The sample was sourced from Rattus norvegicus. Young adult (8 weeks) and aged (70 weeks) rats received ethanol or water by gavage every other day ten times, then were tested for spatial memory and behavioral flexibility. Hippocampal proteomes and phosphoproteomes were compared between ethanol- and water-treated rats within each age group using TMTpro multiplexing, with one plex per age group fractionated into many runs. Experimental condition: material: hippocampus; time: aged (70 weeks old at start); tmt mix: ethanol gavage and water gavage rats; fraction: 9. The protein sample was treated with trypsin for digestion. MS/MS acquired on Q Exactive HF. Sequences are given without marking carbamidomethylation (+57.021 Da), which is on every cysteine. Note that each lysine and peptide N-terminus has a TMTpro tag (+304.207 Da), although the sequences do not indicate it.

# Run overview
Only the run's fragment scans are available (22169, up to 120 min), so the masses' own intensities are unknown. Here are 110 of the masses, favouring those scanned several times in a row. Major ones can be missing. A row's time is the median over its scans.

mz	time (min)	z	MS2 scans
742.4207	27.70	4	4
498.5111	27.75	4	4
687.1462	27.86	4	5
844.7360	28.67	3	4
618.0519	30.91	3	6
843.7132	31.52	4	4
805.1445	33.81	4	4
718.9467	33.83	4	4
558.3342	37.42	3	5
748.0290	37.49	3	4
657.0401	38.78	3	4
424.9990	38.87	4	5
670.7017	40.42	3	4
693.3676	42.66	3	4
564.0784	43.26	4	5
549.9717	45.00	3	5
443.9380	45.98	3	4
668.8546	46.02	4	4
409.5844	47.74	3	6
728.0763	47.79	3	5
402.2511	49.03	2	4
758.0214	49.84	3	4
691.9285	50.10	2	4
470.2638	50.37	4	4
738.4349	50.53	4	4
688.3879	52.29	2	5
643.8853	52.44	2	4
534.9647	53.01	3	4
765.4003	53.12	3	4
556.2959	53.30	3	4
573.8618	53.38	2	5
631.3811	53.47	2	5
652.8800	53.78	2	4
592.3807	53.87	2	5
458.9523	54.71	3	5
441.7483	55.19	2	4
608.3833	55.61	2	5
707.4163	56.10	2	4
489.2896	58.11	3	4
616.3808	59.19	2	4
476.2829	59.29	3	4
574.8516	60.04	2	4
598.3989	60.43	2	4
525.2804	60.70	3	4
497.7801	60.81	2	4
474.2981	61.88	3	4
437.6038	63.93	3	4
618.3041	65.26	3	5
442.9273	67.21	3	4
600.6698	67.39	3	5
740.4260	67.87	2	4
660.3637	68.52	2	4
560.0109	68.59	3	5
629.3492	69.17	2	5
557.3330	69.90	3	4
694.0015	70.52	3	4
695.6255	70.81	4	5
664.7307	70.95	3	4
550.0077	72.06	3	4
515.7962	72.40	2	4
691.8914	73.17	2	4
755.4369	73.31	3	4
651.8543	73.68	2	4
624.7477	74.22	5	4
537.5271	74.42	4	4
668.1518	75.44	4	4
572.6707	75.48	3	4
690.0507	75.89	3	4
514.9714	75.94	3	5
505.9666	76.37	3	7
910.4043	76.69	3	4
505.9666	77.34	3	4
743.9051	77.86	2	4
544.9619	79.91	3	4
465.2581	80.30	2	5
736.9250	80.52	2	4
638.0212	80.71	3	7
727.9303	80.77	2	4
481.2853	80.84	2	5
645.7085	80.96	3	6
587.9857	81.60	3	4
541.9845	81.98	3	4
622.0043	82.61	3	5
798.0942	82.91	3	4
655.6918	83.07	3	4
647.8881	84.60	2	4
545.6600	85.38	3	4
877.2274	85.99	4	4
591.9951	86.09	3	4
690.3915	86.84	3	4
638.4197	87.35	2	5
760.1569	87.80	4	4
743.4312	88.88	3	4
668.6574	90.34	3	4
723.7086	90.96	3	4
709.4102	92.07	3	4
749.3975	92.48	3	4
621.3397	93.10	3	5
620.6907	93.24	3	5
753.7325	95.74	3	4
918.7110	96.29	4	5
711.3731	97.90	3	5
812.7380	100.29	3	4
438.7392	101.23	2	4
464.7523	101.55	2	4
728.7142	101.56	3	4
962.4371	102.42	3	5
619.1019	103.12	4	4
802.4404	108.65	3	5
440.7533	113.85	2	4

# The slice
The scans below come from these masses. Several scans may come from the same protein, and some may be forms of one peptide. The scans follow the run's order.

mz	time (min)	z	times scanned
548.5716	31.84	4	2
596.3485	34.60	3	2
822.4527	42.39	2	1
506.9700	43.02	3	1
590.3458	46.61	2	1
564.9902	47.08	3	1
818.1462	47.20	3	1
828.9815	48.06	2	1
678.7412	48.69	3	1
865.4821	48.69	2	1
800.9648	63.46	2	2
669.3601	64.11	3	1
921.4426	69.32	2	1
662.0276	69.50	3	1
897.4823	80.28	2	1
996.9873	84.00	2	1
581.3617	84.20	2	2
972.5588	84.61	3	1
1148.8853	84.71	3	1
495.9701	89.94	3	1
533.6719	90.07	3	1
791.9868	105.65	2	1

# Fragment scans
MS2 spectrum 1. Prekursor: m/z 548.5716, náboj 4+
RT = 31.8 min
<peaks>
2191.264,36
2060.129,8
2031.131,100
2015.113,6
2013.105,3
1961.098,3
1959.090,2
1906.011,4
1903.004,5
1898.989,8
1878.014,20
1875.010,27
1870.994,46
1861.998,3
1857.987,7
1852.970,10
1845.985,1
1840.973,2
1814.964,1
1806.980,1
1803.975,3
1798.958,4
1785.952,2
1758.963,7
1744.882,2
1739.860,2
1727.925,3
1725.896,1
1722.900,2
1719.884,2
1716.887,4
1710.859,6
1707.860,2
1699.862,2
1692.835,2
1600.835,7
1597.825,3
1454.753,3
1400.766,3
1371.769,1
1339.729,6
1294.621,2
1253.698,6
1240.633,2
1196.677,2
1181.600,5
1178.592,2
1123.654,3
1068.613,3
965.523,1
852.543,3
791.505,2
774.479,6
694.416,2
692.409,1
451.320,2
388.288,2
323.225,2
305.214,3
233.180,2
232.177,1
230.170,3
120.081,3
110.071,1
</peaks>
Fragment ions:
120.081 immonium F
305.214 tag ion
451.320 y1
774.479 y4-NH3
791.505 y4
852.543 b2
1068.613 b4
1123.654 y7
1196.677 b5
1253.698 b6
1339.729 y9
1400.766 b7
1454.753 y10
2191.264 precursor
Candidate: KDSEQGFPSRK (0.90)
Source protein: Protein piccolo (Pclo, Q9JKS6)

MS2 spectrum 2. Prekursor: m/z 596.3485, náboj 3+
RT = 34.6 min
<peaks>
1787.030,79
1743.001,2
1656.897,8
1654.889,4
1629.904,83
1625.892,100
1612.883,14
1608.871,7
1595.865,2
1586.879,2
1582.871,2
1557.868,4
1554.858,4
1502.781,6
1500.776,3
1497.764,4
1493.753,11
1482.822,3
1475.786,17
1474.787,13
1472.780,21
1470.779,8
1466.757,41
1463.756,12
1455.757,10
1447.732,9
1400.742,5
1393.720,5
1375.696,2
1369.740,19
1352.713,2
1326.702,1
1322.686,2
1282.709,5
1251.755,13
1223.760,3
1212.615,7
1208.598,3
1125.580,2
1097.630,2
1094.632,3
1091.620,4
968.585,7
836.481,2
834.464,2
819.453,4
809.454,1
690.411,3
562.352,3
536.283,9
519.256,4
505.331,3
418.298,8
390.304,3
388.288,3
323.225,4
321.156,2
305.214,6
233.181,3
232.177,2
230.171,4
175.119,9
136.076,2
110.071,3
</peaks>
Fragment ions:
136.076 immonium Y
175.119 y1
305.214 tag ion
321.156 y2-NH3
390.304 a1
418.298 b1
505.331 b2
519.256 y4-NH3
536.283 y4
562.352 b3
690.411 b4
819.453 b5
968.585 y5
1097.630 y6
1223.760 a6
1251.755 b6
1282.709 y8
1352.713 y9-NH3
1369.740 y9
1787.030 precursor
Candidate: ISGQEKPTYR (0.99)
Source protein: Protein piccolo (Pclo, Q9JKS6)

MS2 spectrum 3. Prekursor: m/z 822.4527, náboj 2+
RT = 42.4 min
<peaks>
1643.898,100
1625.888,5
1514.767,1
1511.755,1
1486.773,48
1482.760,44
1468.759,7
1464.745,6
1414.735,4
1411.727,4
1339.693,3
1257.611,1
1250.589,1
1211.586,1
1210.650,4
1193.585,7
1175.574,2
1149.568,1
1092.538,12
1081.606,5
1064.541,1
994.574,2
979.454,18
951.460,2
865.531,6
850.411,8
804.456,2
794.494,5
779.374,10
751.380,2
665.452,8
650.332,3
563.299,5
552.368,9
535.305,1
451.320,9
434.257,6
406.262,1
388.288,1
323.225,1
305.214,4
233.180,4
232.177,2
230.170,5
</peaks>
Fragment ions:
305.214 tag ion
406.262 a1
434.257 b1
451.320 y1
535.305 a2
552.368 y2
563.299 b2
650.332 b3
665.452 y3
751.380 a4
779.374 b4
794.494 y4
850.411 b5
865.531 y5
951.460 a6
979.454 b6
994.574 y6
1064.541 a7
1081.606 y7
1092.538 b7
1175.574 b8-H2O
1193.585 b8
1210.650 y8
1643.898 precursor
Candidate: EESEAELTK (0.99)
Source protein: Protein piccolo (Pclo, Q9JKS6)

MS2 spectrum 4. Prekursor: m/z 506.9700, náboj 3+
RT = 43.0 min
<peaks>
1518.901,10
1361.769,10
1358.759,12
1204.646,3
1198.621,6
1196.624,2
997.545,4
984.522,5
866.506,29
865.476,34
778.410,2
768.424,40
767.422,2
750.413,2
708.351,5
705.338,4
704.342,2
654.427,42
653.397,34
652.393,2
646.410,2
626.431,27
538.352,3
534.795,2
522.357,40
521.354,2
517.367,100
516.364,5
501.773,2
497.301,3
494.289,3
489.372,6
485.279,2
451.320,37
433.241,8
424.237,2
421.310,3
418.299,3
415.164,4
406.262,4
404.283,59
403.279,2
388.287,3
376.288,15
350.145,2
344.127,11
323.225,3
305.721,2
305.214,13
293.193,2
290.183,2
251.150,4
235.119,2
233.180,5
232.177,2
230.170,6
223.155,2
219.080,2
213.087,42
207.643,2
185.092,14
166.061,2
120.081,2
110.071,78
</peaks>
Fragment ions:
110.071 immonium H
185.092 internal-PD-CO
213.087 internal-PD
223.155 internal-LH-CO
235.119 internal-HP
251.150 internal-LH
305.214 tag ion
344.127 internal-PDM
350.145 internal-HPD
376.288 a1
404.283 b1
415.164 internal-PDMA
424.237 y5-H2O++
433.241 y5++
451.320 y1
489.372 a2
501.773 y6++
517.367 b2
522.357 y2
534.795 b7++
626.431 a3
653.397 y3
654.427 b3
750.413 y4-H2O
768.424 y4
865.476 y5
866.506 b5
984.522 y6-H2O
997.545 b6
1518.901 precursor
Candidate: VLHPDMAK (0.99)
Source protein: Protein piccolo (Pclo, Q9JKS6)

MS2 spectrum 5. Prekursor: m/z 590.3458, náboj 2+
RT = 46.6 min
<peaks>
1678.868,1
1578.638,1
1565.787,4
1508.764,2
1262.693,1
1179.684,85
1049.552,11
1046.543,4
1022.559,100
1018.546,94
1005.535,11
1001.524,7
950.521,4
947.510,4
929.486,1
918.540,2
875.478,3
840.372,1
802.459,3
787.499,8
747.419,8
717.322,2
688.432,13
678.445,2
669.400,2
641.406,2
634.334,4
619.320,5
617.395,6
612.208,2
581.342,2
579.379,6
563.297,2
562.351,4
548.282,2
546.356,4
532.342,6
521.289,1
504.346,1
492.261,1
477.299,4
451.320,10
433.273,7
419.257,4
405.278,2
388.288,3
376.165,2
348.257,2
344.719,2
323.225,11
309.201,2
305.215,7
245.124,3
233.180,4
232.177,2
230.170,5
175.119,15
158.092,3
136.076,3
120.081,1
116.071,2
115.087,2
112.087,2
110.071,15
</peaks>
Fragment ions:
112.087 immonium R-NH3
158.092 y1-NH3
175.119 y1
245.124 y2-NH3
305.215 tag ion
376.165 y3-NH3
405.278 a1
433.273 b1
492.261 y4
546.356 b2
563.297 y5
581.342 precursor-H2O++
617.395 b3
634.334 y6
688.432 b4
747.419 y7
787.499 b5
918.540 b6
1179.684 precursor
Candidate: QIAAVMSR (0.99)
Source protein: Protein piccolo (Pclo, Q9JKS6)

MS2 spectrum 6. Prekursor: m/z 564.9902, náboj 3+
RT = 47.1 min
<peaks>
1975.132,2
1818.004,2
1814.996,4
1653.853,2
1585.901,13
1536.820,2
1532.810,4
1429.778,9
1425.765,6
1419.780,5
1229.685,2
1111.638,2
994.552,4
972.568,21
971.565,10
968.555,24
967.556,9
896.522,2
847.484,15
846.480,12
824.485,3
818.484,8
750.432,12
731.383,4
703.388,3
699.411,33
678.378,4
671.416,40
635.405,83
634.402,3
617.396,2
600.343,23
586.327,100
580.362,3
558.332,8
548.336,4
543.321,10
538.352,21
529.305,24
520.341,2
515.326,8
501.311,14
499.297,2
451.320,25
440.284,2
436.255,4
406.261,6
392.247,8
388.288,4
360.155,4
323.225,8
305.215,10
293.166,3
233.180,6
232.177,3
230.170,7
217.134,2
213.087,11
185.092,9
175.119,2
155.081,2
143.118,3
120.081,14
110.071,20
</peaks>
Fragment ions:
110.071 immonium H
120.081 immonium F
185.092 internal-PS
213.087 internal-PD
305.215 tag ion
360.155 internal-FPD
392.247 b1
451.320 y1
501.311 a2
520.341 y2-H2O
529.305 b2
538.352 y2
558.332 a3
586.327 b3
617.396 y3-H2O
635.405 y3
671.416 a4
699.411 b4
750.432 y4
818.484 a5
846.480 b5
847.484 y5
994.552 y6
Candidate: SHGIFPDPSK (0.99)
Source protein: Protein piccolo (Pclo, Q9JKS6)

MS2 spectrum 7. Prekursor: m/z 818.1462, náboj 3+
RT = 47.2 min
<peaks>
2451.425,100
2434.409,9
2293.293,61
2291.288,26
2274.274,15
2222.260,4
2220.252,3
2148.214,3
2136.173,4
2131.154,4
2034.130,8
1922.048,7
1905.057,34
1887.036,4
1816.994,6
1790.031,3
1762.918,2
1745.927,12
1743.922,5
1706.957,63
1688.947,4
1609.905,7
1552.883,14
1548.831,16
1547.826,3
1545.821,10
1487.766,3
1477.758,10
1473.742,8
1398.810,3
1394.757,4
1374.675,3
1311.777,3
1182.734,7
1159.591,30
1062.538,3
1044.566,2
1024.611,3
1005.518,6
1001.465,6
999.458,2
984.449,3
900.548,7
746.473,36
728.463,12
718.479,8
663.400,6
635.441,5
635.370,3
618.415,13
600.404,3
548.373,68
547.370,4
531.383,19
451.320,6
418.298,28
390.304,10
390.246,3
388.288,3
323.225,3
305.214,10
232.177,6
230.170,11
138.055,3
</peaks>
Fragment ions:
305.214 tag ion
390.304 a1
418.298 b1
451.320 y1
531.383 b2
548.373 y2
600.404 b3-H2O
618.415 b3
635.370 internal-SKD
663.400 y3
718.479 a4
728.463 b4-H2O
746.473 b4
900.548 b6
1182.734 y5
1311.777 y6
1398.810 y7
1552.883 y9
1609.905 y10
1688.947 y11-H2O
1706.957 y11
1790.031 b12
1816.994 y12-H2O
1887.036 b13-H2O
1905.057 b13
1922.048 y13
Candidate: IISQPGPGSESKDPK (0.99)
Source protein: Protein piccolo (Pclo, Q9JKS6)

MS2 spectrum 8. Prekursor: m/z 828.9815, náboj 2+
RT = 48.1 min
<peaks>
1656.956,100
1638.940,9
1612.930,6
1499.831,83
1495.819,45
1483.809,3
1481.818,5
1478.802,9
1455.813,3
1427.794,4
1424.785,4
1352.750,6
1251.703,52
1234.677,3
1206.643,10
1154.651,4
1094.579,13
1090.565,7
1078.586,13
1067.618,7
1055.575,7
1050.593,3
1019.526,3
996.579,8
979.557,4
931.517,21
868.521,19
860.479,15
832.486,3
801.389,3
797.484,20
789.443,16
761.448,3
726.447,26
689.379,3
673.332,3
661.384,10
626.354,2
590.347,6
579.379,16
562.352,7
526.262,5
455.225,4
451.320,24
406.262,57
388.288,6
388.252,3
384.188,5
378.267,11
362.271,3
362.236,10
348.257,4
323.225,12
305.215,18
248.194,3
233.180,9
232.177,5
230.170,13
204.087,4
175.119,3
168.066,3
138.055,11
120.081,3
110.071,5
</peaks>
Fragment ions:
120.081 immonium F
305.215 tag ion
378.267 a1
384.188 internal-PSAQ
406.262 b1
451.320 y1
455.225 internal-PSAQA
526.262 internal-PSAQAA
562.352 a3
579.379 y2
590.347 b3
626.354 y9++
661.384 b4
726.447 y3
761.448 a5
789.443 b5
797.484 y4
832.486 a6
860.479 b6
868.521 y5
931.517 b7
979.557 y6-NH3
996.579 y6
1050.593 y7-NH3
1067.618 y7
1078.586 b8
1154.651 y8
1206.643 b9
1234.677 y9-NH3
1251.703 y9
1656.956 precursor
Candidate: TPSAQAAFQK (0.99)
Source protein: a variant or close relative of Hemoglobin subunit beta-1 (Hbb, P02091)

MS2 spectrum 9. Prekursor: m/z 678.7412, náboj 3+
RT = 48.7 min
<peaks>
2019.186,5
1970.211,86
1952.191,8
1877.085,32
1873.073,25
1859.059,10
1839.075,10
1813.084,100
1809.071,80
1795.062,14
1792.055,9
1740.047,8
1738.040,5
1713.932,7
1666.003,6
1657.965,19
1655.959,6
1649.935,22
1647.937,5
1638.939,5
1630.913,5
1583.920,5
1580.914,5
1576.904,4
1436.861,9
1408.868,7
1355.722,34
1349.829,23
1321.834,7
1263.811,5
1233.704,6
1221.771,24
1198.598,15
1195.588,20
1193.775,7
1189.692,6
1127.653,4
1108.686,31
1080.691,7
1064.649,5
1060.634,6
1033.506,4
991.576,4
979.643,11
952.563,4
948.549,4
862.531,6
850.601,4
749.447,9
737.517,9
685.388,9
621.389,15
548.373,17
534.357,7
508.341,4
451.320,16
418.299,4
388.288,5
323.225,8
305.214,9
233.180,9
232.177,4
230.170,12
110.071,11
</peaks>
Fragment ions:
305.214 tag ion
451.320 y1
534.357 y2-CH4SO
621.389 y3-CH4SO
685.388 y3
737.517 b1
749.447 y4-CH4SO
850.601 b2
862.531 y5-CH4SO
979.643 b3
991.576 y6-CH4SO
1080.691 a4
1108.686 b4
1193.775 a5
1221.771 b5
1233.704 y8-CH4SO
1321.834 a6
1349.829 b6
1408.868 a7
1436.861 b7
Candidate: KLEELQSM[+15.9949]K (0.99)
Source protein: Protein piccolo (Pclo, Q9JKS6)

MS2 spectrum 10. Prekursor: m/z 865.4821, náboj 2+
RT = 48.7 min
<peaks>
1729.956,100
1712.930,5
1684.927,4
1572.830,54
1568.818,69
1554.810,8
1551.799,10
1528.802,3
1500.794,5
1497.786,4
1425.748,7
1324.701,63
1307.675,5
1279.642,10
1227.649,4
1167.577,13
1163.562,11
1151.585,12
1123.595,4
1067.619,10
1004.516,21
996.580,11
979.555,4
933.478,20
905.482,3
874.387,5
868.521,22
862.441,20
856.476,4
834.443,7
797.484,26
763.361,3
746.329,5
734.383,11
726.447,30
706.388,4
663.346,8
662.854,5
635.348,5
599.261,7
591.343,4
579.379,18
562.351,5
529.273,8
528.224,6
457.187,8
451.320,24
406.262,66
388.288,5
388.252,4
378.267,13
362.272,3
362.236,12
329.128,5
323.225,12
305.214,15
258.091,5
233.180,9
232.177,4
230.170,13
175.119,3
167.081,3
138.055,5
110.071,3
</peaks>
Fragment ions:
258.091 internal-PC
305.214 tag ion
329.128 internal-PCA
378.267 a1
406.262 b1
451.320 y1
457.187 internal-PCAQ
528.224 internal-PCAQA
562.351 y2-NH3
579.379 y2
599.261 internal-PCAQAA
635.348 a3
662.854 y9++
663.346 b3
706.388 a4
726.447 y3
734.383 b4
797.484 y4
834.443 a5
856.476 precursor-H2O++
862.441 b5
868.521 y5
905.482 a6
933.478 b6
979.555 y6-NH3
996.580 y6
1004.516 b7
1067.619 y7
1123.595 a8
1151.585 b8
1227.649 y8
1279.642 b9
1307.675 y9-NH3
1324.701 y9
1729.956 precursor
Candidate: TPCAQAAFQK (0.99)
Source protein: Hemoglobin subunit beta-1 (Hbb, P02091) (or a close relative)

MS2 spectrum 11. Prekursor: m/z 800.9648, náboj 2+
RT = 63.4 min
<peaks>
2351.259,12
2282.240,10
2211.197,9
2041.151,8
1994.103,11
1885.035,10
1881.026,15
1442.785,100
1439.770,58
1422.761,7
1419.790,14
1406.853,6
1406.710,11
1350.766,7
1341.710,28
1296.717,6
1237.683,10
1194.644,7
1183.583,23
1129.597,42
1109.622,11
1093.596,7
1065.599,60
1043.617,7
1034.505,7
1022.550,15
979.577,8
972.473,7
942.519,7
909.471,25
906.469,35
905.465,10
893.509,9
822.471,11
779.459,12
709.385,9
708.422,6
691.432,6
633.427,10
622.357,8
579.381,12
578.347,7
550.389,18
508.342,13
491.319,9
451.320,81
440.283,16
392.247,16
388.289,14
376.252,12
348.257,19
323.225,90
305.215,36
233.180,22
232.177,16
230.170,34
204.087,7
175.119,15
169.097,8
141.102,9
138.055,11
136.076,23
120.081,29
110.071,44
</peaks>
Fragment ions:
305.215 tag ion
392.247 b1
451.320 y1
491.319 b2
508.342 y2
579.381 y3
622.357 b3
708.422 y4
709.385 b4
779.459 y5
822.471 b5
893.509 b6
979.577 y7
1022.550 b7
1065.599 a8
1093.596 b8
Candidate: SVMSLAEAGK (0.99)
Source protein: Calretinin (Calb2, P47728)

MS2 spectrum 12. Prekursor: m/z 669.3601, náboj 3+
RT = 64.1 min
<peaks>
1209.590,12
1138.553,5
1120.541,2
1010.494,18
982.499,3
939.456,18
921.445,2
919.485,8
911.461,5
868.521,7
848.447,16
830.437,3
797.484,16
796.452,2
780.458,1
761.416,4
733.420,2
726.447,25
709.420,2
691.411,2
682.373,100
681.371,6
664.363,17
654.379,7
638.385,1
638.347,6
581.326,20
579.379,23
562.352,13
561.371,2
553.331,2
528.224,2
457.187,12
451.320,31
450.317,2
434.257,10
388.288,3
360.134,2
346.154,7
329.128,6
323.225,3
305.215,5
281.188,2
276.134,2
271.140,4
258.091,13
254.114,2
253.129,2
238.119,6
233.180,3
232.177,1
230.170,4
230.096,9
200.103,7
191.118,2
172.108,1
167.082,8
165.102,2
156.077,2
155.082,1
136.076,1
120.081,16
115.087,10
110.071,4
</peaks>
Against scan 10, the neutral mass is about 276.11 Da heavier. Shared peaks include that scan's y1, y2, y3, y4 and y5. Moved by the same mass: scan 10's b1 to 682.373 (b3 here), b3 to 939.456 (b5 here), b4 to 1010.494 (b6 here), b5 to 1138.553 (b7 here), b6 to 1209.590 (b8 here).
Fragment ions:
120.081 immonium F
172.108 internal-AQ-CO
200.103 internal-AQ
230.096 internal-PC-CO
258.091 internal-PC
271.140 internal-AQA
276.134 internal-FQ
305.215 tag ion
329.128 internal-PCA
360.134 internal-CAQ
434.257 b1
451.320 y1
457.187 internal-PCAQ
528.224 internal-PCAQA
553.331 a2
561.371 y2-H2O
562.352 y2-NH3
579.379 y2
581.326 b2
654.379 a3
664.363 b3-H2O
682.373 b3
709.420 y3-NH3
726.447 y3
761.416 b4-H2O
780.458 y4-NH3
797.484 y4
868.521 y5
911.461 a5
921.445 b5-H2O
939.456 b5
982.499 a6
1010.494 b6
1120.541 b7-H2O
1138.553 b7
1209.590 b8
Candidate: EFTPCAQAAFQK (0.99)
Source protein: Hemoglobin subunit beta-1 (Hbb, P02091) (or a close relative)

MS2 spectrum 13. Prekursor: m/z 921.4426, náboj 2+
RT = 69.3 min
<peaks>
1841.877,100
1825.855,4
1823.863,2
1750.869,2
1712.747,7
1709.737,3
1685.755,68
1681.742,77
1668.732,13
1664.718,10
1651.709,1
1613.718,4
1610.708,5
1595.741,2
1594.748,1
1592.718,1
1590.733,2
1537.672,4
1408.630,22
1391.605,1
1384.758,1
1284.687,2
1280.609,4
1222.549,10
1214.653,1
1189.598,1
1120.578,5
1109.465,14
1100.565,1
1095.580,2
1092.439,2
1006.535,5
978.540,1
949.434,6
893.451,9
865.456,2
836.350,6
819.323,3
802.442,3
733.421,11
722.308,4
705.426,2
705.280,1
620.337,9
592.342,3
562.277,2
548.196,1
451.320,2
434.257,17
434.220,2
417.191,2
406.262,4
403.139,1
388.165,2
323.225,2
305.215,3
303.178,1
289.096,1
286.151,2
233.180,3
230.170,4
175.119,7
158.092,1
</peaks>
Fragment ions:
158.092 y1-NH3
175.119 y1
286.151 y2-NH3
303.178 y2
305.215 tag ion
388.165 internal-CLN
403.139 internal-NCQ
406.262 a1
417.191 y3-NH3
434.220 y3
434.257 b1
548.196 internal-CLNC
562.277 y4
592.342 a2
620.337 b2
705.280 y5-NH3
705.426 a3
722.308 y5
733.421 b3
819.323 y6-NH3
836.350 y6
865.456 a4
893.451 b4
949.434 y7
978.540 a5
1006.535 b5
1092.439 y8-NH3
1109.465 y8
1120.578 b6
1222.549 y9
1280.609 b7
1391.605 y10-NH3
1408.630 y10
1841.877 precursor
Candidate: EWLCLNCQMQR (0.99)
Source protein: Protein piccolo (Pclo, Q9JKS6) (or a close relative)

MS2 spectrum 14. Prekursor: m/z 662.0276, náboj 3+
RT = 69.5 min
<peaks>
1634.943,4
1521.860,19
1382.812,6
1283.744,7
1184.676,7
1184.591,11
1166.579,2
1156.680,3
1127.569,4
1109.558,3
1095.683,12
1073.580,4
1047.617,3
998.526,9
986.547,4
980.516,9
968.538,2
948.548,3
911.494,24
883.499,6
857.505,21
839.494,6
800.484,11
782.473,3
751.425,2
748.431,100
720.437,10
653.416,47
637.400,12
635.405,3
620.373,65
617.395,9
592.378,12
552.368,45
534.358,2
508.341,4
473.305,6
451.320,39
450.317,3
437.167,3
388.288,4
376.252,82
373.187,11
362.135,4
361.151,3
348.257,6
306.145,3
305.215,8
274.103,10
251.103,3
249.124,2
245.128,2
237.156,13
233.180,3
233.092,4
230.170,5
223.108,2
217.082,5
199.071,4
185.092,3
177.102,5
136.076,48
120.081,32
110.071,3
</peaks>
Fragment ions:
120.081 immonium F
136.076 immonium Y
199.071 internal-SE-H2O
217.082 internal-SE
223.108 internal-YS-CO
233.092 internal-YS-H2O
245.128 internal-PF
249.124 internal-FT
251.103 internal-YS
274.103 internal-SEG
305.215 tag ion
306.145 internal-GFT
348.257 a1
373.187 internal-PFQ
376.252 b1
437.167 internal-YSEG
451.320 y1
473.305 b2
534.358 y2-H2O
552.368 y2
592.378 a3
620.373 b3
635.405 y3-H2O
653.416 y3
720.437 a4
748.431 b4
782.473 y4-H2O
800.484 y4
839.494 y5-H2O
857.505 y5
883.499 a5
911.494 b5
968.538 y6-H2O
980.516 b6-H2O
986.547 y6
998.526 b6
1073.580 y7
1109.558 b7-H2O
1127.569 b7
1166.579 b8-H2O
1184.591 b8
Candidate: APFQYSEGFTTK (0.99)
Source protein: Protein piccolo (Pclo, Q9JKS6)

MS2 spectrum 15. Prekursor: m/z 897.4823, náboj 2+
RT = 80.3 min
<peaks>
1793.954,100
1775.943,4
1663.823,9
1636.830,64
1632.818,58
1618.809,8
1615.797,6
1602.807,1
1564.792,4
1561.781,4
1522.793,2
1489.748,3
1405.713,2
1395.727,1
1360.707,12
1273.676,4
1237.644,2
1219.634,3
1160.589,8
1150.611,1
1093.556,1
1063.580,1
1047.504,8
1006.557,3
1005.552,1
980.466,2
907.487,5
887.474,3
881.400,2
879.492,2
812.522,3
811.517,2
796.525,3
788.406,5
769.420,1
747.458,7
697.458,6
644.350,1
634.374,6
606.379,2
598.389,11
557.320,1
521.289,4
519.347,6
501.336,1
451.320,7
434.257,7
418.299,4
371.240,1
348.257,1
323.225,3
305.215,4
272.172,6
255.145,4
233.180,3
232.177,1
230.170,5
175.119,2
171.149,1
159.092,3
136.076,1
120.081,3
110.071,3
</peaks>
Fragment ions:
159.092 immonium W
175.119 y1
255.145 y2-NH3
272.172 y2
305.215 tag ion
371.240 y3
434.257 b1
521.289 b2
557.320 y4
606.379 a3
634.374 b3
644.350 y5
747.458 b4
788.406 y7
879.492 a5
887.474 y8
907.487 b5
1006.557 b6
1047.504 y9
1063.580 b7
1150.611 b8
1160.589 y10
1219.634 b9-H2O
1237.644 b9
1273.676 y11
1360.707 y12
1405.713 b10-H2O
1522.793 b11
1793.954 precursor
Candidate: ESIICVGSSWVPR (0.99)
Source protein: Leucine-rich repeat LGI family, member 2 (Lgi2, B5DF14)

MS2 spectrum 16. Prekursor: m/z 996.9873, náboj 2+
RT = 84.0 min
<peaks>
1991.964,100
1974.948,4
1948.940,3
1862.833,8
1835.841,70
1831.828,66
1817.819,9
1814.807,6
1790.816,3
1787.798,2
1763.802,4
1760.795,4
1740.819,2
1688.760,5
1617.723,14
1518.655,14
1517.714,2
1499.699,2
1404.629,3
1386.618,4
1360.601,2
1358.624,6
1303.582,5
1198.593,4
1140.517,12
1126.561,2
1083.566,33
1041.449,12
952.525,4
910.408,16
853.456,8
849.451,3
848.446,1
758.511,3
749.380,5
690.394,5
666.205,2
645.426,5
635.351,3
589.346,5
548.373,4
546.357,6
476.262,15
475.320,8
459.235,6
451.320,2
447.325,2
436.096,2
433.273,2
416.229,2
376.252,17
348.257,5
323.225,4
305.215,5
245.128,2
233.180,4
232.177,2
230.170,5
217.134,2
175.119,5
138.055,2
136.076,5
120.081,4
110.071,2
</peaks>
Fragment ions:
120.081 immonium F
136.076 immonium Y
175.119 y1
305.215 tag ion
348.257 a1
376.252 b1
436.096 internal-CCD
447.325 a2
459.235 y4-NH3
475.320 b2
476.262 y4
589.346 y5
635.351 b3
690.394 y6
853.456 y7
910.408 b5
952.525 y8
1041.449 b6
1083.566 y9
1140.517 b7
1198.593 y10
1303.582 b8
1358.624 y11
1386.618 b9-H2O
1404.629 b9
1499.699 b10-H2O
1517.714 b10
1518.655 y12
1617.723 y13
Candidate: AVCCDMVYTLPFGR (0.99)
Source protein: Protein piccolo (Pclo, Q9JKS6)

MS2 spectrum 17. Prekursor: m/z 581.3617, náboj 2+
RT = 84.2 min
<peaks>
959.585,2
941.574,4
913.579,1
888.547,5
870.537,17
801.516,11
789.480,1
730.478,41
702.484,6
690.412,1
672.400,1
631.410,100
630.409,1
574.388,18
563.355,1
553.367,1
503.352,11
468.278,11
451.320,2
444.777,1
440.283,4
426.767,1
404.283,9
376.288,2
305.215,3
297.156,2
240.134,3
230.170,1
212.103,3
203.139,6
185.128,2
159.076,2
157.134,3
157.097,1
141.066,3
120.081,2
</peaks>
Fragment ions:
141.066 internal-AS-H2O
157.097 internal-GV
159.076 internal-AS
185.128 y2-H2O
203.139 y2
305.215 tag ion
376.288 a1
404.283 b1
503.352 b2
574.388 b3
631.410 b4
702.484 a5
730.478 b5
801.516 b6
870.537 b7-H2O
888.547 b7
941.574 b8-H2O
959.585 b8
Candidate: VVAGVASALA (0.99)
Source protein: Hemoglobin subunit beta-1 (Hbb, P02091) (or a close relative)

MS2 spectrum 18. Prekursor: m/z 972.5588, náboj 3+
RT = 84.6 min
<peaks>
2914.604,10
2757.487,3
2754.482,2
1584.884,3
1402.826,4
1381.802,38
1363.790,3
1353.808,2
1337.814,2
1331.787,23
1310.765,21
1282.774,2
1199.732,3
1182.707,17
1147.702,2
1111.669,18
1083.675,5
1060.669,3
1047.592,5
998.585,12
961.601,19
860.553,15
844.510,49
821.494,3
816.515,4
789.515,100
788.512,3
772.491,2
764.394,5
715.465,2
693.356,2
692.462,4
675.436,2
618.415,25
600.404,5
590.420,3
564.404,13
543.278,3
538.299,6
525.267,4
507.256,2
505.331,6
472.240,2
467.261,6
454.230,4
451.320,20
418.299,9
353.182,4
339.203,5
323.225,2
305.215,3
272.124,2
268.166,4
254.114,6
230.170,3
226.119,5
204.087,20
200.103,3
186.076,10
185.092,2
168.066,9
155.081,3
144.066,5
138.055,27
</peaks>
Fragment ions: none
Candidate: none found

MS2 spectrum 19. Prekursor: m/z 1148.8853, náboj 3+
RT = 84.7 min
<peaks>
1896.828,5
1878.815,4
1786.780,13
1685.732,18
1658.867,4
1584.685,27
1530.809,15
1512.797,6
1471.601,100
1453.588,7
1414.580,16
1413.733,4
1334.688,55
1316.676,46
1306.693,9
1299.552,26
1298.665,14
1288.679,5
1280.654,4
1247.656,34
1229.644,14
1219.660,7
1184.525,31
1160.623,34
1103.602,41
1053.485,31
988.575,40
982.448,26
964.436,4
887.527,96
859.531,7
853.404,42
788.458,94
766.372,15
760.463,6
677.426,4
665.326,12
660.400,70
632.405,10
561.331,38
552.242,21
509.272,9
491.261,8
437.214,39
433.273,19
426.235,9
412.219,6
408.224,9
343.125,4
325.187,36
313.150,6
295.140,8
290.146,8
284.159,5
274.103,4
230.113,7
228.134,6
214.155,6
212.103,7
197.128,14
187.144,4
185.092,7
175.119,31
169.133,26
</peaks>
Fragment ions:
169.133 internal-PV-CO
175.119 y1
185.092 internal-SP
197.128 internal-PV
212.103 internal-QT-H2O
228.134 internal-QV
230.113 internal-QT
274.103 internal-TDG
284.159 internal-SPV
290.146 y2
325.187 internal-PVQ
412.219 internal-SPVQ
426.235 internal-PVQT
433.273 b1
437.214 y3
552.242 y4
561.331 b2
632.405 a3
660.400 b3
665.326 y5
760.463 a4
766.372 y6
788.458 b4
853.404 y7
859.531 a5
887.527 b5
964.436 y8-H2O
982.448 y8
988.575 b6
1053.485 y9
1103.602 b7
1160.623 b8
1184.525 y10
1219.660 a9
1229.644 b9-H2O
1247.656 b9
1299.552 y11
1306.693 a10
1316.676 b10-H2O
1334.688 b10
1413.733 b11-H2O
1414.580 y12
1453.588 y13-H2O
1471.601 y13
1512.797 b12-H2O
1530.809 b12
1584.685 y14
1658.867 b13
1685.732 y15
1786.780 y16
1896.828 y17-H2O
Candidate: QQVQVTDGSSPVQTTIGDDMAESTLDFDR (0.99)
Source protein: Protein piccolo (Pclo, Q9JKS6)

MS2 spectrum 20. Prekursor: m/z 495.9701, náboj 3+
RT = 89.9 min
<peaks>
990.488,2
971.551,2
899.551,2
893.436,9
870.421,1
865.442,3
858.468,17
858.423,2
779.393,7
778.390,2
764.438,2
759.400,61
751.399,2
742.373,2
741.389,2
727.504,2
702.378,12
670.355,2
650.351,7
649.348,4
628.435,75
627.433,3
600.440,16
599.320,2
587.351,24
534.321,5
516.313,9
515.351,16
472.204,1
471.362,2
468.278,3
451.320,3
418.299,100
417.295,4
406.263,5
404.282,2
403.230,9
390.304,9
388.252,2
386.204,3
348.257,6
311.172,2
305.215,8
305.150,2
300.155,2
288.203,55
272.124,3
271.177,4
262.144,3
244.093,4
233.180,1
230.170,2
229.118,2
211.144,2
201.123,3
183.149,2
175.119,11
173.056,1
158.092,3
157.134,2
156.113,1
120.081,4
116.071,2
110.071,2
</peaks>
Fragment ions:
158.092 y1-NH3
173.056 internal-GD
175.119 y1
183.149 internal-PL-CO
201.123 internal-ID-CO
211.144 internal-PL
229.118 internal-ID
244.093 internal-GDA
271.177 y2-NH3
272.124 internal-VGD
288.203 y2
300.155 internal-DAI
305.215 tag ion
386.204 y3-NH3
390.304 a1
403.230 y3
418.299 b1
515.351 b2
516.313 y4
587.351 y5
600.440 a3
628.435 b3
702.378 y6
727.504 b4
741.389 y7-H2O
742.373 y7-NH3
759.400 y7
858.468 y8
899.551 b6
971.551 y9
Candidate: LPLVGDAIDLR (0.99)
Source protein: a variant or close relative of Protein piccolo (Pclo, Q9JKS6)

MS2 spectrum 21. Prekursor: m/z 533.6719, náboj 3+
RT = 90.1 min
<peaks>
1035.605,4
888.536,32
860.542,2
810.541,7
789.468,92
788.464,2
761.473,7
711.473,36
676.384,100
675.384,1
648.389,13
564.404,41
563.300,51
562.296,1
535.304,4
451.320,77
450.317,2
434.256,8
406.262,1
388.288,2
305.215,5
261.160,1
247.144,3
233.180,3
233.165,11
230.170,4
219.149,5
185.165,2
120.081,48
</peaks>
Fragment ions:
120.081 immonium F
219.149 internal-VF-CO
233.165 internal-FI-CO
247.144 internal-VF
261.160 internal-FI
305.215 tag ion
406.262 a1
434.256 b1
451.320 y1
535.304 a2
563.300 b2
564.404 y2
648.389 a3
676.384 b3
711.473 y3
761.473 a4
789.468 b4
810.541 y4
860.542 a5
888.536 b5
1035.605 b6
Candidate: EEILVFIK (0.99)
Source protein: Geranylgeranyl transferase type-2 subunit beta (Rabggtb, Q08603)

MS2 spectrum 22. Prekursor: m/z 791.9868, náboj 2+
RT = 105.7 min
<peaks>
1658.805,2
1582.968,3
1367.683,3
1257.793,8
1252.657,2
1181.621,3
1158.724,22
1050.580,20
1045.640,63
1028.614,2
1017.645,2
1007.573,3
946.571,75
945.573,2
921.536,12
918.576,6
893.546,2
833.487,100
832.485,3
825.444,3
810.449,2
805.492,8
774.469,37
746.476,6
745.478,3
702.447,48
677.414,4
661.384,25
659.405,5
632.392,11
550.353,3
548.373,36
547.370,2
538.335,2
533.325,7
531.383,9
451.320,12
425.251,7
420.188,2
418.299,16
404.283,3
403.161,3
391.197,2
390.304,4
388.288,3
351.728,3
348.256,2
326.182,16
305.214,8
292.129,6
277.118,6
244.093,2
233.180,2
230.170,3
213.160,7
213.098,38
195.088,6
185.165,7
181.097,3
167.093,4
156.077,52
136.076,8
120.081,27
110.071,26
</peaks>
Fragment ions:
110.071 immonium H
156.077 y1
185.165 internal-IV-CO
195.088 y2-H2O
213.098 y2
213.160 internal-IV
305.214 tag ion
326.182 y3
390.304 a1
418.299 b1
425.251 y4
531.383 b2
538.335 y5
702.447 b4
805.492 a5
833.487 b5
918.576 a6
946.571 b6
1017.645 a7
1028.614 b7-NH3
1045.640 b7
1158.724 b8
1257.793 b9
1582.968 precursor
Candidate: LLGNMIVIVLGH (0.99)
Source protein: Hemoglobin subunit beta-1 (Hbb, P02091) (or a close relative)

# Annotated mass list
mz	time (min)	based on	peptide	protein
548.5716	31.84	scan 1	KDSEQGFPSRK	Pclo
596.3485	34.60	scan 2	ISGQEKPTYR	Pclo
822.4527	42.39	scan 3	EESEAELTK	Pclo
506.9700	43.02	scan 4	VLHPDMAK	Pclo
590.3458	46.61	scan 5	QIAAVMSR	Pclo
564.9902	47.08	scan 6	SHGIFPDPSK	Pclo
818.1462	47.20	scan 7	IISQPGPGSESKDPK	Pclo
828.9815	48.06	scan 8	TPSAQAAFQK	a variant or close relative of Hbb
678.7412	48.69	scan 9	KLEELQSM[+15.9949]K	Pclo
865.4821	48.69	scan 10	TPCAQAAFQK	Hbb (or a close relative)
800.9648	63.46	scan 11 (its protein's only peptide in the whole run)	SVMSLAEAGK	Calb2 (rests on one peptide)
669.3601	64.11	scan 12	EFTPCAQAAFQK	Hbb (or a close relative)
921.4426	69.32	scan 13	EWLCLNCQMQR	Pclo (or a close relative)
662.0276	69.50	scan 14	APFQYSEGFTTK	Pclo
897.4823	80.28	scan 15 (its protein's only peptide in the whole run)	ESIICVGSSWVPR	Lgi2 (rests on one peptide)
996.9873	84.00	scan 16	AVCCDMVYTLPFGR	Pclo
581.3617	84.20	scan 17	VVAGVASALA	Hbb (or a close relative)
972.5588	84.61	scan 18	no label	-
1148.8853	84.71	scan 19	QQVQVTDGSSPVQTTIGDDMAESTLDFDR	Pclo
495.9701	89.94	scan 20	LPLVGDAIDLR	a variant or close relative of Pclo
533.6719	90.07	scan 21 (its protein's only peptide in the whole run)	EEILVFIK	Rabggtb (rests on one peptide)
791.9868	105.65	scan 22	LLGNMIVIVLGH	Hbb (or a close relative)

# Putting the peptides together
- Scans 1, 2, 3, 4, 5, 6, 7, 9, 13, 14, 16, 19 and 20: 13 peptides of Protein piccolo (Pclo, Q9JKS6) or of its close relatives.
- Scans 8, 10, 12, 17 and 22: 5 peptides of Hemoglobin subunit beta-1 (Hbb, P02091) or of its close relatives.